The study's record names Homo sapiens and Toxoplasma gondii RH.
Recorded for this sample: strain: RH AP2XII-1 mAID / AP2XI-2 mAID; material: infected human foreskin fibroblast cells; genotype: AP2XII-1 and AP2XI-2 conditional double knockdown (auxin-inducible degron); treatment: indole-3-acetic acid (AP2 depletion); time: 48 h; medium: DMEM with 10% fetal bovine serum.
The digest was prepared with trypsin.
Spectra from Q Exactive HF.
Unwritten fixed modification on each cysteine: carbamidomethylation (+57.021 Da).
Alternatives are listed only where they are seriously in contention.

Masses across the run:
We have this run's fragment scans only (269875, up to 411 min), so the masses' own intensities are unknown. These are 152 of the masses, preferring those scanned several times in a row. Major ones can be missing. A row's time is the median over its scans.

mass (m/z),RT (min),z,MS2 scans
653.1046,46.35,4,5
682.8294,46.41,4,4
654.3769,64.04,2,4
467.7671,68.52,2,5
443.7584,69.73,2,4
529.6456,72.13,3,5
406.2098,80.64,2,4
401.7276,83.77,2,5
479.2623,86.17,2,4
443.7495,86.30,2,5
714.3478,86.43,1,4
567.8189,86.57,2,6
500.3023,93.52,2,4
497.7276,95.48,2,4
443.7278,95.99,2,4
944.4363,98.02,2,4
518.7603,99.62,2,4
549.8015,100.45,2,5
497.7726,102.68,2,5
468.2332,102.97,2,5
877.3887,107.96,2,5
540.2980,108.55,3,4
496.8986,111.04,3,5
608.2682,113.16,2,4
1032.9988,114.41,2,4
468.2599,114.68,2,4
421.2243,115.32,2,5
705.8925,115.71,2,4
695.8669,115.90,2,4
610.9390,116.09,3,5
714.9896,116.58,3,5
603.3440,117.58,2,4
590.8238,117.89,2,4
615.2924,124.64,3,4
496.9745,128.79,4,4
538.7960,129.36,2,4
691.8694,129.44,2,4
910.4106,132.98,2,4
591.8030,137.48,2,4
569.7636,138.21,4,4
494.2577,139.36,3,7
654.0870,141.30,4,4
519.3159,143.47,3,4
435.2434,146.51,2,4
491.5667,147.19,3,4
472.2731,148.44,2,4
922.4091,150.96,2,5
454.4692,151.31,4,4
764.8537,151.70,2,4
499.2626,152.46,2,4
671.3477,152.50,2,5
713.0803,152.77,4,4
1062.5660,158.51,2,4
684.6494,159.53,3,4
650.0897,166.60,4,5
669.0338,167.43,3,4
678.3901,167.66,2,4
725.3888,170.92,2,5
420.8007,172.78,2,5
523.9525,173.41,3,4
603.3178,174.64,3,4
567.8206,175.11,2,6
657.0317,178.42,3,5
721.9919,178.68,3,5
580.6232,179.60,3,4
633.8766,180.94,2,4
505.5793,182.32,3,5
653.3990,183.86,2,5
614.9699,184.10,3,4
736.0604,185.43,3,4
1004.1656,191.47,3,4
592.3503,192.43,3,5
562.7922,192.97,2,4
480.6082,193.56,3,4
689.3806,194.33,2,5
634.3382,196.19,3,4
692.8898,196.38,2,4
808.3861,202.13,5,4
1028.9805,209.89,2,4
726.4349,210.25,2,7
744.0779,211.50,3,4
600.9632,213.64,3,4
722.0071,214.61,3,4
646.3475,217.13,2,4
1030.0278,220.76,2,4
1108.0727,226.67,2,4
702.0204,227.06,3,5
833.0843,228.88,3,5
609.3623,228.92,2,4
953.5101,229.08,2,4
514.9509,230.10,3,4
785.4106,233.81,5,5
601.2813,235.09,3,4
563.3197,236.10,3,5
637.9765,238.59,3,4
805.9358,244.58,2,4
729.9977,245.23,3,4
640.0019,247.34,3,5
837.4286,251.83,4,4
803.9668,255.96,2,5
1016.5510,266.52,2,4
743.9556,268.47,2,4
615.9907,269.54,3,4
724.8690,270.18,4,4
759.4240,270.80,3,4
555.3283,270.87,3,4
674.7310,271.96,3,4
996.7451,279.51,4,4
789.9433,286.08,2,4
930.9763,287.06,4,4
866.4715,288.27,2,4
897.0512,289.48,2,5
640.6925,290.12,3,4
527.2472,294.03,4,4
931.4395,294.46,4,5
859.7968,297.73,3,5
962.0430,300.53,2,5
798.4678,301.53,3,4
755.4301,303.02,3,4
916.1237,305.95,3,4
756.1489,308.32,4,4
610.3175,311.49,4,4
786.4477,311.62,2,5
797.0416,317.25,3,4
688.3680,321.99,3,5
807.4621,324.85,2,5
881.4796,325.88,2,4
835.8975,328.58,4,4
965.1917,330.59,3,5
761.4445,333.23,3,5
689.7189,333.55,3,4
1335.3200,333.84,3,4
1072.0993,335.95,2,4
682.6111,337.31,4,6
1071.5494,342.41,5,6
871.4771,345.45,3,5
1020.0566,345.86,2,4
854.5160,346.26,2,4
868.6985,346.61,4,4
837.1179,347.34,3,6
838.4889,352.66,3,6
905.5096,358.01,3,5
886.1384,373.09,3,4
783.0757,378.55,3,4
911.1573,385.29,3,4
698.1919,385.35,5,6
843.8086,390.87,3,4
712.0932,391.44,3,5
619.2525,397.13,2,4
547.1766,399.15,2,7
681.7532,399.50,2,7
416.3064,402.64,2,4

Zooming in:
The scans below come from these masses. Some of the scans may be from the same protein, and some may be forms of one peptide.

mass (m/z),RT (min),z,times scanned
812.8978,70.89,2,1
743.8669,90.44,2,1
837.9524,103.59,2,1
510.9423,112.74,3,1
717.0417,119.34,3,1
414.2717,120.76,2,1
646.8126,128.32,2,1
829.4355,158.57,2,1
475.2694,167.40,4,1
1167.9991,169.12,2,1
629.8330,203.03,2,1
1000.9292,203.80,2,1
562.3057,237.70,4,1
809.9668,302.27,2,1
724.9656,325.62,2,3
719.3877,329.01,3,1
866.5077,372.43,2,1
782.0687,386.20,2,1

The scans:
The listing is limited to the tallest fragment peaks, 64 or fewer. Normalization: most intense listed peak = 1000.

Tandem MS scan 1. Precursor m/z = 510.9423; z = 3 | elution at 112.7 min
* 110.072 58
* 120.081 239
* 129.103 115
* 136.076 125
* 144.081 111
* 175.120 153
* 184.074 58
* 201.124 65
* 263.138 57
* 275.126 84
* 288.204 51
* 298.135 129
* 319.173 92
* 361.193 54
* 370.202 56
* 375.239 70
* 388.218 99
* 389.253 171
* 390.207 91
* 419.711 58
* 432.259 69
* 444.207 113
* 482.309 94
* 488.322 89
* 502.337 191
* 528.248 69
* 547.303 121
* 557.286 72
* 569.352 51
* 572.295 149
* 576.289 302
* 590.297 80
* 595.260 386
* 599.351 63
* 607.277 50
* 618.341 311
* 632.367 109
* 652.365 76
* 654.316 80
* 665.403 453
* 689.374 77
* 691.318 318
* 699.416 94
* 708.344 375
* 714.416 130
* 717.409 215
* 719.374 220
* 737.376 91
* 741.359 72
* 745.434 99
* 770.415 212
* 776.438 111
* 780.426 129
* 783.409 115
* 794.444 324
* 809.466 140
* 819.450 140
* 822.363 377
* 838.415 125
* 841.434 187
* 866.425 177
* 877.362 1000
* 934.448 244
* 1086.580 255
Likeliest peptide: HHLTTFEYITLR
ID confidence: 99%
What each peak is: 175.120 -> y1 | 288.204 -> y2 | 389.253 -> y3 | 502.337 -> y4 | 665.403 -> y5 | 794.444 -> y6 | 275.126 -> b2 | 737.376 -> b6 | 866.425 -> b7 | 776.438 -> y6-H2O | 370.202 -> b3-H2O | 110.072 -> imm H | 120.081 -> imm F | 136.076 -> imm Y

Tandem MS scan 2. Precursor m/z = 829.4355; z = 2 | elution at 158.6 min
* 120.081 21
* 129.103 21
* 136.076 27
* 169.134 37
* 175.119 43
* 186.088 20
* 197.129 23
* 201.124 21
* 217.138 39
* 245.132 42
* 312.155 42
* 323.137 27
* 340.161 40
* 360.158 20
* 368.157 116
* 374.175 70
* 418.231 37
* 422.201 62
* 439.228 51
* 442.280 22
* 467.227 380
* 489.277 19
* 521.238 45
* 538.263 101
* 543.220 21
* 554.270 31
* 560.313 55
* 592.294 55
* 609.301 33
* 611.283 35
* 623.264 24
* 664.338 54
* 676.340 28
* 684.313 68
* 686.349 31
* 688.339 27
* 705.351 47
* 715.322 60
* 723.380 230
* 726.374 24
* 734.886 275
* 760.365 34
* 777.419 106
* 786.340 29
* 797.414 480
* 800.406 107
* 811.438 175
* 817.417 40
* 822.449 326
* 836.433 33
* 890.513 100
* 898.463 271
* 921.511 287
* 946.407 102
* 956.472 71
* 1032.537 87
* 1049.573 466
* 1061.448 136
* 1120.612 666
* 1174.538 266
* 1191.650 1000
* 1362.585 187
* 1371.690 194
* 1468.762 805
Likeliest peptide: (pyro)-QAANVAAQVVYANSLR
ID confidence: 99%
What each peak is: 175.119 -> y1 | 489.277 -> y4 | 560.313 -> y5 | 723.380 -> y6 | 822.449 -> y7 | 921.511 -> y8 | 1049.573 -> y9 | 1120.612 -> y10 | 1191.650 -> y11 | 368.157 -> b4 | 467.227 -> b5 | 538.263 -> b6 | 609.301 -> b7 | 836.433 -> b9 | 521.238 -> b6-NH3 | 340.161 -> a4 | 439.228 -> a5 | 186.088 -> int AN | 201.124 -> int SL | 136.076 -> imm Y
Further peaks fit a co-eluting peptide: LMEVVDPVMPPGRPLQMSSPSSK, 3+, precursor 828.09. Ions: 245.132 -> b2 | 374.175 -> b3 | 418.231 -> y4 | 592.294 -> y6 | 1468.762 -> y14

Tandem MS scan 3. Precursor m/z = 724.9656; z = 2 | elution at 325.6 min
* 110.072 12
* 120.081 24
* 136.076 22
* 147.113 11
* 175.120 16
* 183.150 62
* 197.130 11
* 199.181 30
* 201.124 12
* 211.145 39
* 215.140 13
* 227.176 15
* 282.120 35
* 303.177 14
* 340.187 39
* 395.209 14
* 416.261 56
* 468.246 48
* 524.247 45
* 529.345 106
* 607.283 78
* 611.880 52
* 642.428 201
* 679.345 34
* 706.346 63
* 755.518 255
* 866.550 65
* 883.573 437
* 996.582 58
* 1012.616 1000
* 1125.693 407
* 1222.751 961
Likeliest peptide: LLPLEQLLLLQR
ID confidence: 99%
What each peak is: 175.120 -> y1 | 303.177 -> y2 | 416.261 -> y3 | 529.345 -> y4 | 642.428 -> y5 | 755.518 -> y6 | 883.573 -> y7 | 1012.616 -> y8 | 1125.693 -> y9 | 1222.751 -> y10 | 611.880 -> y10(2+) | 227.176 -> b2 | 866.550 -> y7-NH3 | 199.181 -> a2 | 183.150 -> int LP-CO | 211.145 -> int LP | 340.187 -> int PLE | 468.246 -> int PLEQ

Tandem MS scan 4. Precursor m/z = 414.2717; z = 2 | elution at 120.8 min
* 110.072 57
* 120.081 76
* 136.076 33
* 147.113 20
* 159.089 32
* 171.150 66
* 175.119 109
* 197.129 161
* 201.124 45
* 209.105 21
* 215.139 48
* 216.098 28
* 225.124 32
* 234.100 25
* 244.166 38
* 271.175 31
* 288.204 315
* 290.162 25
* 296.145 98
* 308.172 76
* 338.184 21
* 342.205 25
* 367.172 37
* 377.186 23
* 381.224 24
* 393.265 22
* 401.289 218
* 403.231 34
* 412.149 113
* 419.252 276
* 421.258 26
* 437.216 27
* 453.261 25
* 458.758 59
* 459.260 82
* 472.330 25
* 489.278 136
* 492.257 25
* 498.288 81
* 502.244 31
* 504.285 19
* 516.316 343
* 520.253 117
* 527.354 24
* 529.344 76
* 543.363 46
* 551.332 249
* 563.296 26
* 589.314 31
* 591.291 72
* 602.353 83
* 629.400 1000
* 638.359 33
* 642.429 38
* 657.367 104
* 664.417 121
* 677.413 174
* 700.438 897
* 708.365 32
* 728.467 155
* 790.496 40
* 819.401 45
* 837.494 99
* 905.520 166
Likeliest peptide: VVLLDLR
ID confidence: 99%
What each peak is: 175.119 -> y1 | 288.204 -> y2 | 403.231 -> y3 | 516.316 -> y4 | 629.400 -> y5 | 728.467 -> y6 | 271.175 -> y2-NH3 | 171.150 -> a2 | 342.205 -> int LLD

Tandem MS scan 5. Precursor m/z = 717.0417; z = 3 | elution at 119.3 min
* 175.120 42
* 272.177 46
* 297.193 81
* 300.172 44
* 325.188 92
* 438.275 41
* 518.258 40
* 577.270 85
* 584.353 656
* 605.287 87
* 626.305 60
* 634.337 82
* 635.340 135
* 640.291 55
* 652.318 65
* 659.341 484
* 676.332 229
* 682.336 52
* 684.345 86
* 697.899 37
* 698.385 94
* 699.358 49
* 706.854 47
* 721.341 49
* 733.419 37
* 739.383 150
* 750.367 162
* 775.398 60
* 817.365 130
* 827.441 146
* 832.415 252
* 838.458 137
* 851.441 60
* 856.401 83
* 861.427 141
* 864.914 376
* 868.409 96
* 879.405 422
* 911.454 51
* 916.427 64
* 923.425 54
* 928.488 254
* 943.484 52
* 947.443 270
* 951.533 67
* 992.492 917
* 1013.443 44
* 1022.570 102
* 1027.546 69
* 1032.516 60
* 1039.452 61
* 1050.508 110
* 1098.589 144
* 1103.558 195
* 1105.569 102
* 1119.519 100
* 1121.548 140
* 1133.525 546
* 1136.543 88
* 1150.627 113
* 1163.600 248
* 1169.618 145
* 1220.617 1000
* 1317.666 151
Likeliest peptide: EALENIATHAAVTGADPGALAR with an M+1 precursor
ID confidence: 90%
What each peak is: 175.120 -> y1 | 584.353 -> y6 | 827.441 -> y9 | 928.488 -> y10 | 1027.546 -> y11 | 1098.589 -> y12 | 1169.618 -> y13 | 1050.508 -> b10 | 1121.548 -> b11 | 1220.617 -> b12 | 911.454 -> y10-NH3 | 652.318 -> b6-H2O | 1032.516 -> b10-H2O | 1103.558 -> b11-H2O | 943.484 -> b20-NH3(2+)

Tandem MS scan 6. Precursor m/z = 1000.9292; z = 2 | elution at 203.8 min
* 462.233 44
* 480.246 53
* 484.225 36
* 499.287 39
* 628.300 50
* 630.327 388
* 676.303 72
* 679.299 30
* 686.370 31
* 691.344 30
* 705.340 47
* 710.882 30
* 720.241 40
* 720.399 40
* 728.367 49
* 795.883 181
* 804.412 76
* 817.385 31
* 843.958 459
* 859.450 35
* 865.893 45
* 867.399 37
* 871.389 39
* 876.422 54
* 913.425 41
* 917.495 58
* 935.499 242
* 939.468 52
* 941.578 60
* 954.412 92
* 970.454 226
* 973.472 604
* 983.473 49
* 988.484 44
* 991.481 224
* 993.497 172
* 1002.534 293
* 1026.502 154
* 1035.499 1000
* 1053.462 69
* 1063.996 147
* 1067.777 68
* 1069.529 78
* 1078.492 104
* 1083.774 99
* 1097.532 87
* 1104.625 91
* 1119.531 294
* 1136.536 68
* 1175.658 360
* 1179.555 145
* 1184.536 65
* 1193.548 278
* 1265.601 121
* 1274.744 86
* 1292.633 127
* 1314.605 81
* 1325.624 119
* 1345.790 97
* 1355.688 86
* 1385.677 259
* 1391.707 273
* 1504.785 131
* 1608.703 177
Likeliest peptide: no confident match

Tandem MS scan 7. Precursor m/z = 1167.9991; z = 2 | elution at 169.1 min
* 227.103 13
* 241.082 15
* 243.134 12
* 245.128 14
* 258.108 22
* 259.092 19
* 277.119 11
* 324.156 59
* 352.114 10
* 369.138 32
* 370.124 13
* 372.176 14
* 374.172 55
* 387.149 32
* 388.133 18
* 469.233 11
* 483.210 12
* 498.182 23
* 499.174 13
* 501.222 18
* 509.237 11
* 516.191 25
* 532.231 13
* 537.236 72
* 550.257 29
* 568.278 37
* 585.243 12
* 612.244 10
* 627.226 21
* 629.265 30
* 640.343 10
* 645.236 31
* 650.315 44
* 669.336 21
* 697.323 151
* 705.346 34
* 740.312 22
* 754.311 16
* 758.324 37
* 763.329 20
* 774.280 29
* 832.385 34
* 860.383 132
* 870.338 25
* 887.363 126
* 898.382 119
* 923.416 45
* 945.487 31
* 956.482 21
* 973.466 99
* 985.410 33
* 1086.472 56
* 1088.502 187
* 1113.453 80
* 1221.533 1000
Likeliest peptide: unidentified

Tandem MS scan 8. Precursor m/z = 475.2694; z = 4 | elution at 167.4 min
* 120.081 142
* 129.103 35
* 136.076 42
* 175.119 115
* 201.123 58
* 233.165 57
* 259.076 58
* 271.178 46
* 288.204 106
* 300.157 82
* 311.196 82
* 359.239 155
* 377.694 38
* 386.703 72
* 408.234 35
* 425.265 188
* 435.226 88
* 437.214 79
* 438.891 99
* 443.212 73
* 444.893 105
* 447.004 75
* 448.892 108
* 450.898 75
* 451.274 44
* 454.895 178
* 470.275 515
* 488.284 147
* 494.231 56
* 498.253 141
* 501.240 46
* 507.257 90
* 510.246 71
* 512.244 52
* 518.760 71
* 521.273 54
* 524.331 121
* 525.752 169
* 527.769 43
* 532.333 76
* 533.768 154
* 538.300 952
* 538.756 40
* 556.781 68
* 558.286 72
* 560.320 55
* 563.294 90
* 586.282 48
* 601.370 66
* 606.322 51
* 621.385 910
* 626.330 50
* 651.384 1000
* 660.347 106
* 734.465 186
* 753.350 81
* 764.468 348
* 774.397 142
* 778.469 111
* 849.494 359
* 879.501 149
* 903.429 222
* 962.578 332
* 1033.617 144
Likeliest peptide: LFESHLHALDLPVHLR with an M+1 precursor
ID confidence: 99%
What each peak is: 175.119 -> y1 | 288.204 -> y2 | 425.265 -> y3 | 524.331 -> y4 | 621.385 -> y5 | 311.196 -> y5(2+) | 734.465 -> y6 | 849.494 -> y7 | 962.578 -> y8 | 1033.617 -> y9 | 271.178 -> y2-NH3 | 408.234 -> y3-NH3 | 233.165 -> a2 | 300.157 -> int ALD | 437.214 -> int HALD | 120.081 -> imm F

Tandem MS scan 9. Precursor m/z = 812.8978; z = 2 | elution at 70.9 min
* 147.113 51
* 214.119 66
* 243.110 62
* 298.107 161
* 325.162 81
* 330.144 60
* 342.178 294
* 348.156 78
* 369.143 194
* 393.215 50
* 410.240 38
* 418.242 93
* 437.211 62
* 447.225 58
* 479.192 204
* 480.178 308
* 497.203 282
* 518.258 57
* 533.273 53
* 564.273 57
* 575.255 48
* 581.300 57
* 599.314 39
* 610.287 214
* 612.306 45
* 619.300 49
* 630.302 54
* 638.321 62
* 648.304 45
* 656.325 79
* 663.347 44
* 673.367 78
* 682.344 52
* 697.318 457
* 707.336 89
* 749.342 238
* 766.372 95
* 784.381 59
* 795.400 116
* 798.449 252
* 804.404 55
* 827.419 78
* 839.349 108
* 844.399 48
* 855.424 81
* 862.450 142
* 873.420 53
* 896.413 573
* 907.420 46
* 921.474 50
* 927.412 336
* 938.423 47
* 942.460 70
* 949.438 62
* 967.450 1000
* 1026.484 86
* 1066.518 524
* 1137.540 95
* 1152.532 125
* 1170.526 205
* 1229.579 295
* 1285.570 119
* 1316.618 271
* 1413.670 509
Likeliest peptide: no confident match

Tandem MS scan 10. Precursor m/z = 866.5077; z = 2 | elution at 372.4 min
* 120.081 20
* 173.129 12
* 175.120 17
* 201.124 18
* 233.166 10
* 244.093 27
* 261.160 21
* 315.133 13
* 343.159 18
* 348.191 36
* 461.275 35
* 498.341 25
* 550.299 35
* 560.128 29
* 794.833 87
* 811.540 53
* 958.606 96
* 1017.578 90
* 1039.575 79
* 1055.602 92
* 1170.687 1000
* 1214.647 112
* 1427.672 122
Likeliest peptide: SLFLTPDFSILPLLR
ID confidence: 99%
What each peak is: 175.120 -> y1 | 498.341 -> y4 | 811.540 -> y7 | 958.606 -> y8 | 1170.687 -> y10 | 201.124 -> b2 | 348.191 -> b3 | 461.275 -> b4 | 173.129 -> a2 | 233.166 -> int LF-CO | 261.160 -> int LF | 120.081 -> imm F

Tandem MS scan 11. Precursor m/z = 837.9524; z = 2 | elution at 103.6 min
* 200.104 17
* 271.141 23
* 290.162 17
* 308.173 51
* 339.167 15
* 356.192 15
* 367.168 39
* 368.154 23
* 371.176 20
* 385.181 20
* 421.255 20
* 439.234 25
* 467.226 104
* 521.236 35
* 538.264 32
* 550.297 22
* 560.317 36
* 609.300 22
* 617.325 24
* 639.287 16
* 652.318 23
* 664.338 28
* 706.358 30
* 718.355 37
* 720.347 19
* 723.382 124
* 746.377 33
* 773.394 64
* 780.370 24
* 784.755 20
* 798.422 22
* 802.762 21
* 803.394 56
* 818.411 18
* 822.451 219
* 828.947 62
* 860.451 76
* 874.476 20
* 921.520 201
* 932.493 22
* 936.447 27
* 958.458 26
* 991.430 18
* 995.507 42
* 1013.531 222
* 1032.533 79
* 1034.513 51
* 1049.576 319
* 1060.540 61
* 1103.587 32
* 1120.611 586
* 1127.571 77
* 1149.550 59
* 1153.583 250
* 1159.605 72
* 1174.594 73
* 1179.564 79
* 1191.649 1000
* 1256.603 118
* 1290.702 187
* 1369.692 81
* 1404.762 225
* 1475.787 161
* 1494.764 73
Against scan 2, this peptide measures about 17.03 Da heavier. Recurring here: scan 2's y5, y6, y7, y8, y9, y10 and y11. Shifted by that mass: scan 2's b4 to 385.181.
Likeliest peptide: QAANVAAQVVYANSLR
ID confidence: 99%
What each peak is: 560.317 -> y5 | 723.382 -> y6 | 822.451 -> y7 | 921.520 -> y8 | 1049.576 -> y9 | 1120.611 -> y10 | 1191.649 -> y11 | 1290.702 -> y12 | 1404.762 -> y13 | 1475.787 -> y14 | 200.104 -> b2 | 271.141 -> b3 | 385.181 -> b4 | 706.358 -> y6-NH3 | 1103.587 -> y10-NH3 | 367.168 -> b4-H2O | 368.154 -> b4-NH3 | 467.226 -> b5-NH3 | 538.264 -> b6-NH3 | 609.300 -> b7-NH3 | 1369.692 -> b14-H2O | 828.947 -> precursor-H2O(2+) | 356.192 -> int AANV

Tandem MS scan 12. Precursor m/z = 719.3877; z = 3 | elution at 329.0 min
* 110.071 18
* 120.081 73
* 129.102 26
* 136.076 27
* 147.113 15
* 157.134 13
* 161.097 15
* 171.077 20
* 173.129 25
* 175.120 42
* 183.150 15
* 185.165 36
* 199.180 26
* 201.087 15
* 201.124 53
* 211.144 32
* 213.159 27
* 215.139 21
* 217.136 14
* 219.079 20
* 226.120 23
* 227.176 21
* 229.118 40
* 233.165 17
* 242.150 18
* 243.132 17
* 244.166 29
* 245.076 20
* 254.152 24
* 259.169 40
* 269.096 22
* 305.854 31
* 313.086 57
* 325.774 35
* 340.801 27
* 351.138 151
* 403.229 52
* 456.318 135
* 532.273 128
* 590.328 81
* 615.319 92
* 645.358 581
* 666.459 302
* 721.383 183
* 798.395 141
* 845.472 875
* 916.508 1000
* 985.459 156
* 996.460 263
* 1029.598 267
Likeliest peptide: LVGADAAAEESLLASLLEVER
ID confidence: 90%
What each peak is: 175.120 -> y1 | 403.229 -> y3 | 532.273 -> y4 | 645.358 -> y5 | 845.472 -> y7 | 916.508 -> y8 | 1029.598 -> y9 | 213.159 -> b2 | 798.395 -> b9 | 996.460 -> b11-H2O | 185.165 -> a2 | 173.129 -> int SL-CO | 199.180 -> int LL-CO | 201.087 -> int AE | 201.124 -> int SL | 215.139 -> int LE-CO | 227.176 -> int LL | 229.118 -> int EV | 243.132 -> int LE

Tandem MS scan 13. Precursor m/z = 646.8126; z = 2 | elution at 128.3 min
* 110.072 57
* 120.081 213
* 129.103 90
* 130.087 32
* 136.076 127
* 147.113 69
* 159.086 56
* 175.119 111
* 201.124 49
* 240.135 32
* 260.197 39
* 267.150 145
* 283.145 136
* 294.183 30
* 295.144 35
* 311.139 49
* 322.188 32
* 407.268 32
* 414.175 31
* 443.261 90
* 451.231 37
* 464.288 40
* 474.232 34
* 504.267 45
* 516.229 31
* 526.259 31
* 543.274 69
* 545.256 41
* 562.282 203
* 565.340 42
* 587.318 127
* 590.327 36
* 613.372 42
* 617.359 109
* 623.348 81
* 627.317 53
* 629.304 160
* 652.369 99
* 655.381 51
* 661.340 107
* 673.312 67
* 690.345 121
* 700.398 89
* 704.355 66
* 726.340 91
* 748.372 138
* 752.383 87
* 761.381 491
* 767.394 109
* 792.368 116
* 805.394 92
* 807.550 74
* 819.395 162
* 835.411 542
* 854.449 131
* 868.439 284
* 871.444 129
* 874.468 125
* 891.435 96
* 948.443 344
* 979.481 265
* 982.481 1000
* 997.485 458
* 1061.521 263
Likeliest peptide: FYFSSVCLNR
ID confidence: 95%
What each peak is: 175.119 -> y1 | 562.282 -> y4 | 661.340 -> y5 | 748.372 -> y6 | 835.411 -> y7 | 982.481 -> y8 | 311.139 -> b2 | 545.256 -> y4-NH3 | 283.145 -> a2 | 120.081 -> imm F | 136.076 -> imm Y
Further peaks fit a co-eluting peptide: FFETDSTGFLK, 2+, precursor 646.31. Ions: 147.113 -> y1 | 260.197 -> y2 | 295.144 -> b2 | 407.268 -> y3 | 464.288 -> y4 | 565.340 -> y5 | 652.369 -> y6 | 767.394 -> y7 | 868.439 -> y8 | 997.485 -> y9

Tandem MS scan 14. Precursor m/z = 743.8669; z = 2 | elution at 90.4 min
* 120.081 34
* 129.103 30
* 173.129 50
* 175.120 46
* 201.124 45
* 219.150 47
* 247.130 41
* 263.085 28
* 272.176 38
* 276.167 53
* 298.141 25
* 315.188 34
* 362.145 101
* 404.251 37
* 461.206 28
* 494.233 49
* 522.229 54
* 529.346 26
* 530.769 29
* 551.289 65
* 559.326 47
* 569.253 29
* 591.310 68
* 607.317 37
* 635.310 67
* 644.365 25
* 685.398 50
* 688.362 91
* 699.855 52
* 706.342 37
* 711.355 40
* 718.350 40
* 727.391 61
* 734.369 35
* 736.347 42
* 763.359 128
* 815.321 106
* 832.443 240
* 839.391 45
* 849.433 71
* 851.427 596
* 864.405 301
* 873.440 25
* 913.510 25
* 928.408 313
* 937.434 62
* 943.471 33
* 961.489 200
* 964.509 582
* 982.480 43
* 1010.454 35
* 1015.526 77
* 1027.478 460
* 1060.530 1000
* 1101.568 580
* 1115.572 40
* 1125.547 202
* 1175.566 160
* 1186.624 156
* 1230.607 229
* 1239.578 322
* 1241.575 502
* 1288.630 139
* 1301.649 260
Likeliest peptide: SPAEHLYELAAER with an M+1 precursor
ID confidence: 90%
What each peak is: 175.120 -> y1 | 559.326 -> y5 | 688.362 -> y6 | 851.427 -> y7 | 964.509 -> y8 | 1101.568 -> y9 | 551.289 -> y9(2+) | 1230.607 -> y10 | 1301.649 -> y11 | 699.855 -> y12(2+) | 522.229 -> b5 | 635.310 -> b6 | 494.233 -> a5 | 607.317 -> a6 | 734.369 -> precursor-H2O(2+) | 298.141 -> int PAE

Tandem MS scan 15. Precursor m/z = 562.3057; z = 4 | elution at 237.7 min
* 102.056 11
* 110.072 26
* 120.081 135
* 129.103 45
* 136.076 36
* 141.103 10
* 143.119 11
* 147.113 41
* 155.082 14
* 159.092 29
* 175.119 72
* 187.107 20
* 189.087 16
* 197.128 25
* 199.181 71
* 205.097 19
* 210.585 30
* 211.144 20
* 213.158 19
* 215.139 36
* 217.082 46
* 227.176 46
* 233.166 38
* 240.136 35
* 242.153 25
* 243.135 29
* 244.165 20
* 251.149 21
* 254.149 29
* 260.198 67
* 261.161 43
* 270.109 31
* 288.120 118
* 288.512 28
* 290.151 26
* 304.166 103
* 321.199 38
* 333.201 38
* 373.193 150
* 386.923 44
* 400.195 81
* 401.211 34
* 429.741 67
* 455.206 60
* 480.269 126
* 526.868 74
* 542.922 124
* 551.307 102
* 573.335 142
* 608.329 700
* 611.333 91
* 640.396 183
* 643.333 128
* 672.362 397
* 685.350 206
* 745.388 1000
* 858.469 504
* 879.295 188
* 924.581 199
Likeliest peptide: LLSEAFLEVDTAVLHGAPHAR
ID confidence: 90%
What each peak is: 175.119 -> y1 | 480.269 -> y4 | 551.307 -> y5 | 608.329 -> y6 | 745.388 -> y7 | 373.193 -> y7(2+) | 858.469 -> y8 | 429.741 -> y8(2+) | 672.362 -> y13(2+) | 227.176 -> b2 | 199.181 -> a2 | 189.087 -> int SE-CO | 215.139 -> int LE-CO | 217.082 -> int SE | 233.166 -> int FL-CO | 243.135 -> int LE | 251.149 -> int LH | 261.161 -> int FL | 270.109 -> int SEA-H2O | 288.120 -> int SEA | 102.056 -> imm E | 110.072 -> imm H | 120.081 -> imm F

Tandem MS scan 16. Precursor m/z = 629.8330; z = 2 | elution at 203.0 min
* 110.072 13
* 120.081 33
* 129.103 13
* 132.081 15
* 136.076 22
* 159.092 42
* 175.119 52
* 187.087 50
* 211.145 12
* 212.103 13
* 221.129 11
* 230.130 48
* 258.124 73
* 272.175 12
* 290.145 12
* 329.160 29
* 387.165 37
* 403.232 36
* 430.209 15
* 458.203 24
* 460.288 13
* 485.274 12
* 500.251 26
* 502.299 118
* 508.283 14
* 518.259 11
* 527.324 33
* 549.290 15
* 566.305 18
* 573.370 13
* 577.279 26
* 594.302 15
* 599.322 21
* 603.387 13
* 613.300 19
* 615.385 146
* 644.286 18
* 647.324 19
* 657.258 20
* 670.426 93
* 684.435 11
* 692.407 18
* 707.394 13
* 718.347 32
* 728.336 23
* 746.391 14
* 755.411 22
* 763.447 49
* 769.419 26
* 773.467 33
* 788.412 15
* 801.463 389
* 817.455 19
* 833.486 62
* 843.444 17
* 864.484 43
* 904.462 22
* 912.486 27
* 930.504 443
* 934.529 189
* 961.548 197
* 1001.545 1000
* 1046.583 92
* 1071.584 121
Likeliest peptide: AWAEWIVIDR
ID confidence: 99%
What each peak is: 175.119 -> y1 | 290.145 -> y2 | 403.232 -> y3 | 502.299 -> y4 | 615.385 -> y5 | 801.463 -> y6 | 930.504 -> y7 | 1001.545 -> y8 | 258.124 -> b2 | 329.160 -> b3 | 458.203 -> b4 | 644.286 -> b5 | 485.274 -> y4-NH3 | 912.486 -> y7-H2O | 230.130 -> a2 | 430.209 -> a4 | 387.165 -> int WAE | 500.251 -> int AEWI | 159.092 -> imm W

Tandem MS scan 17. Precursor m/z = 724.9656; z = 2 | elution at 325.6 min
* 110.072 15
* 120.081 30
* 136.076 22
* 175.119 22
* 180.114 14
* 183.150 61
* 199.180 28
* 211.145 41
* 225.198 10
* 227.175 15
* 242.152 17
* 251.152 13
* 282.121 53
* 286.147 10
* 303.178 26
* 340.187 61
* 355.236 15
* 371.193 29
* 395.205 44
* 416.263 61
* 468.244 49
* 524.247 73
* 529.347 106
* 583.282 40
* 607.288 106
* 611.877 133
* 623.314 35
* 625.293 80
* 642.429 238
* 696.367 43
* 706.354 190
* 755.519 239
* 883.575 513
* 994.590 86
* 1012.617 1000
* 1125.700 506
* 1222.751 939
The same precursor as scan 3 and at about the same time. The peaks in common include that scan's y4, y5, y6, y7, y8, y9, y10 and y10(2+).
Likeliest peptide: LLPLEQLLLLQR
ID confidence: 99%
What each peak is: 175.119 -> y1 | 303.178 -> y2 | 416.263 -> y3 | 529.347 -> y4 | 642.429 -> y5 | 755.519 -> y6 | 883.575 -> y7 | 1012.617 -> y8 | 1125.700 -> y9 | 1222.751 -> y10 | 611.877 -> y10(2+) | 227.175 -> b2 | 199.180 -> a2 | 183.150 -> int LP-CO | 211.145 -> int LP | 242.152 -> int QL | 340.187 -> int PLE | 355.236 -> int QLL | 371.193 -> int LEQ | 468.244 -> int PLEQ

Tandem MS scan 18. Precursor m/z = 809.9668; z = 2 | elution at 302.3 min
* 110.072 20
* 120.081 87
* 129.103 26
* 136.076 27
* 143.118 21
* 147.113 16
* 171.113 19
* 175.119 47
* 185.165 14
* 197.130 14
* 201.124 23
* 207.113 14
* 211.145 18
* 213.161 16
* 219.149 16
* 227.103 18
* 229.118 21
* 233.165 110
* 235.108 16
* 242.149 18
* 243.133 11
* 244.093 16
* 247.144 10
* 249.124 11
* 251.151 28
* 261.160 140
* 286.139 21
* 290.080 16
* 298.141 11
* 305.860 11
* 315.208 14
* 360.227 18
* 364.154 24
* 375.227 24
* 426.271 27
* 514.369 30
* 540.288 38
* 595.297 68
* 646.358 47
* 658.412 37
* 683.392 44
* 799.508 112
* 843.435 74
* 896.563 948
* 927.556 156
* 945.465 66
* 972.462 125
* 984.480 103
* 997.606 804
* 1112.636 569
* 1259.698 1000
Likeliest peptide: FLVFDTPPTLSLLR
ID confidence: 99%
What each peak is: 175.119 -> y1 | 799.508 -> y7 | 896.563 -> y8 | 997.606 -> y9 | 1112.636 -> y10 | 1259.698 -> y11 | 261.160 -> b2 | 360.227 -> b3 | 233.165 -> a2 | 185.165 -> int LV-CO | 201.124 -> int LS | 213.161 -> int LV | 219.149 -> int VF-CO | 247.144 -> int VF | 364.154 -> int FDT | 120.081 -> imm F

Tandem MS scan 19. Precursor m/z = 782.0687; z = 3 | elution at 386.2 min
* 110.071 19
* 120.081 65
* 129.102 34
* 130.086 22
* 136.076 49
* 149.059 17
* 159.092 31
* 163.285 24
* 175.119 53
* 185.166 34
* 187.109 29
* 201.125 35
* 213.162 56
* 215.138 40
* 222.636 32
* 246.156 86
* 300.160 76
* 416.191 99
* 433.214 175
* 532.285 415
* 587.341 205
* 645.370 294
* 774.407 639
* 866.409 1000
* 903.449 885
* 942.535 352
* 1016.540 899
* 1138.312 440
Likeliest peptide: YGFQEQLLYSVLEELVNSGR
ID confidence: 90%
What each peak is: 175.119 -> y1 | 433.214 -> y4 | 532.285 -> y5 | 645.370 -> y6 | 774.407 -> y7 | 903.449 -> y8 | 1016.540 -> y9 | 866.409 -> b7 | 416.191 -> y4-NH3 | 185.166 -> int VL-CO | 187.109 -> int SV | 213.162 -> int VL | 120.081 -> imm F | 136.076 -> imm Y

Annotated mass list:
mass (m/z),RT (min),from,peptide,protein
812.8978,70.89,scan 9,no label,-
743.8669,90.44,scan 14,SPAEHLYELAAER with an M+1 precursor,Palmitoyltransferase (A0A0F7V822)
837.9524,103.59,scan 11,QAANVAAQVVYANSLR,ROP13
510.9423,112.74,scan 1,HHLTTFEYITLR,Palmitoyltransferase (A0A0F7V822)
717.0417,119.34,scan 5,EALENIATHAAVTGADPGALAR with an M+1 precursor,Pre-RNA processing PIH1/Nop17 protein (A0A0F7UX03)
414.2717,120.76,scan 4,VVLLDLR,Uncharacterized protein (V4ZER7)
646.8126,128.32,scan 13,FYFSSVCLNR,Pre-RNA processing PIH1/Nop17 protein (A0A0F7UX03)
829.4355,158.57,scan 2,(pyro)-QAANVAAQVVYANSLR,ROP13
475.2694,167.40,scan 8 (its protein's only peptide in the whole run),LFESHLHALDLPVHLR with an M+1 precursor,"Lysyl-tRNA synthetase, putative (B9QPV5) (rests on one peptide)"
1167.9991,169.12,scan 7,no label,-
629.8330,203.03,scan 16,AWAEWIVIDR,Palmitoyltransferase (A0A0F7V822)
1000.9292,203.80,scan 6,no label,-
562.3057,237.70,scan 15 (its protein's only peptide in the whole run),LLSEAFLEVDTAVLHGAPHAR,"Lysyl-tRNA synthetase, putative (B9QPV5) (rests on one peptide)"
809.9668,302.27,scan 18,FLVFDTPPTLSLLR,Uncharacterized protein (V4ZER7)
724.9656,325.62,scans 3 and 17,LLPLEQLLLLQR,Pre-RNA processing PIH1/Nop17 protein (A0A0F7UX03)
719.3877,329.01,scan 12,LVGADAAAEESLLASLLEVER,Uncharacterized protein (V4ZER7)
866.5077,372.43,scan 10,SLFLTPDFSILPLLR,Uncharacterized protein (V4ZER7)
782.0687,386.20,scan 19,YGFQEQLLYSVLEELVNSGR,UFL1

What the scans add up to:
- Scans 1, 14 and 16: 3 peptides of Palmitoyltransferase (BN1205_002490, A0A0F7V822, Toxoplasma gondii). These scans cover residues 84-96, 328-339 and 358-367 of its 620 residues.
- Scans 3, 5, 13 and 17: 3 peptides of Pre-RNA processing PIH1/Nop17 protein (BN1205_076800, A0A0F7UX03, Toxoplasma gondii). These scans cover residues 288-309 and 377-398 of its 830 residues.
- Scans 4, 10, 12 and 18: 4 peptides of Uncharacterized protein (BN1205_083280, V4ZER7, Toxoplasma gondii). These scans cover residues 1702-1722, 2323-2336, 2575-2581 and 2774-2788 of its 3307 residues.
- Scans 8 and 15: 2 peptides of Lysyl-tRNA synthetase, putative (BN1205_087190, B9QPV5, Toxoplasma gondii). These scans cover residues 653-673 and 745-760 of its 1170 residues.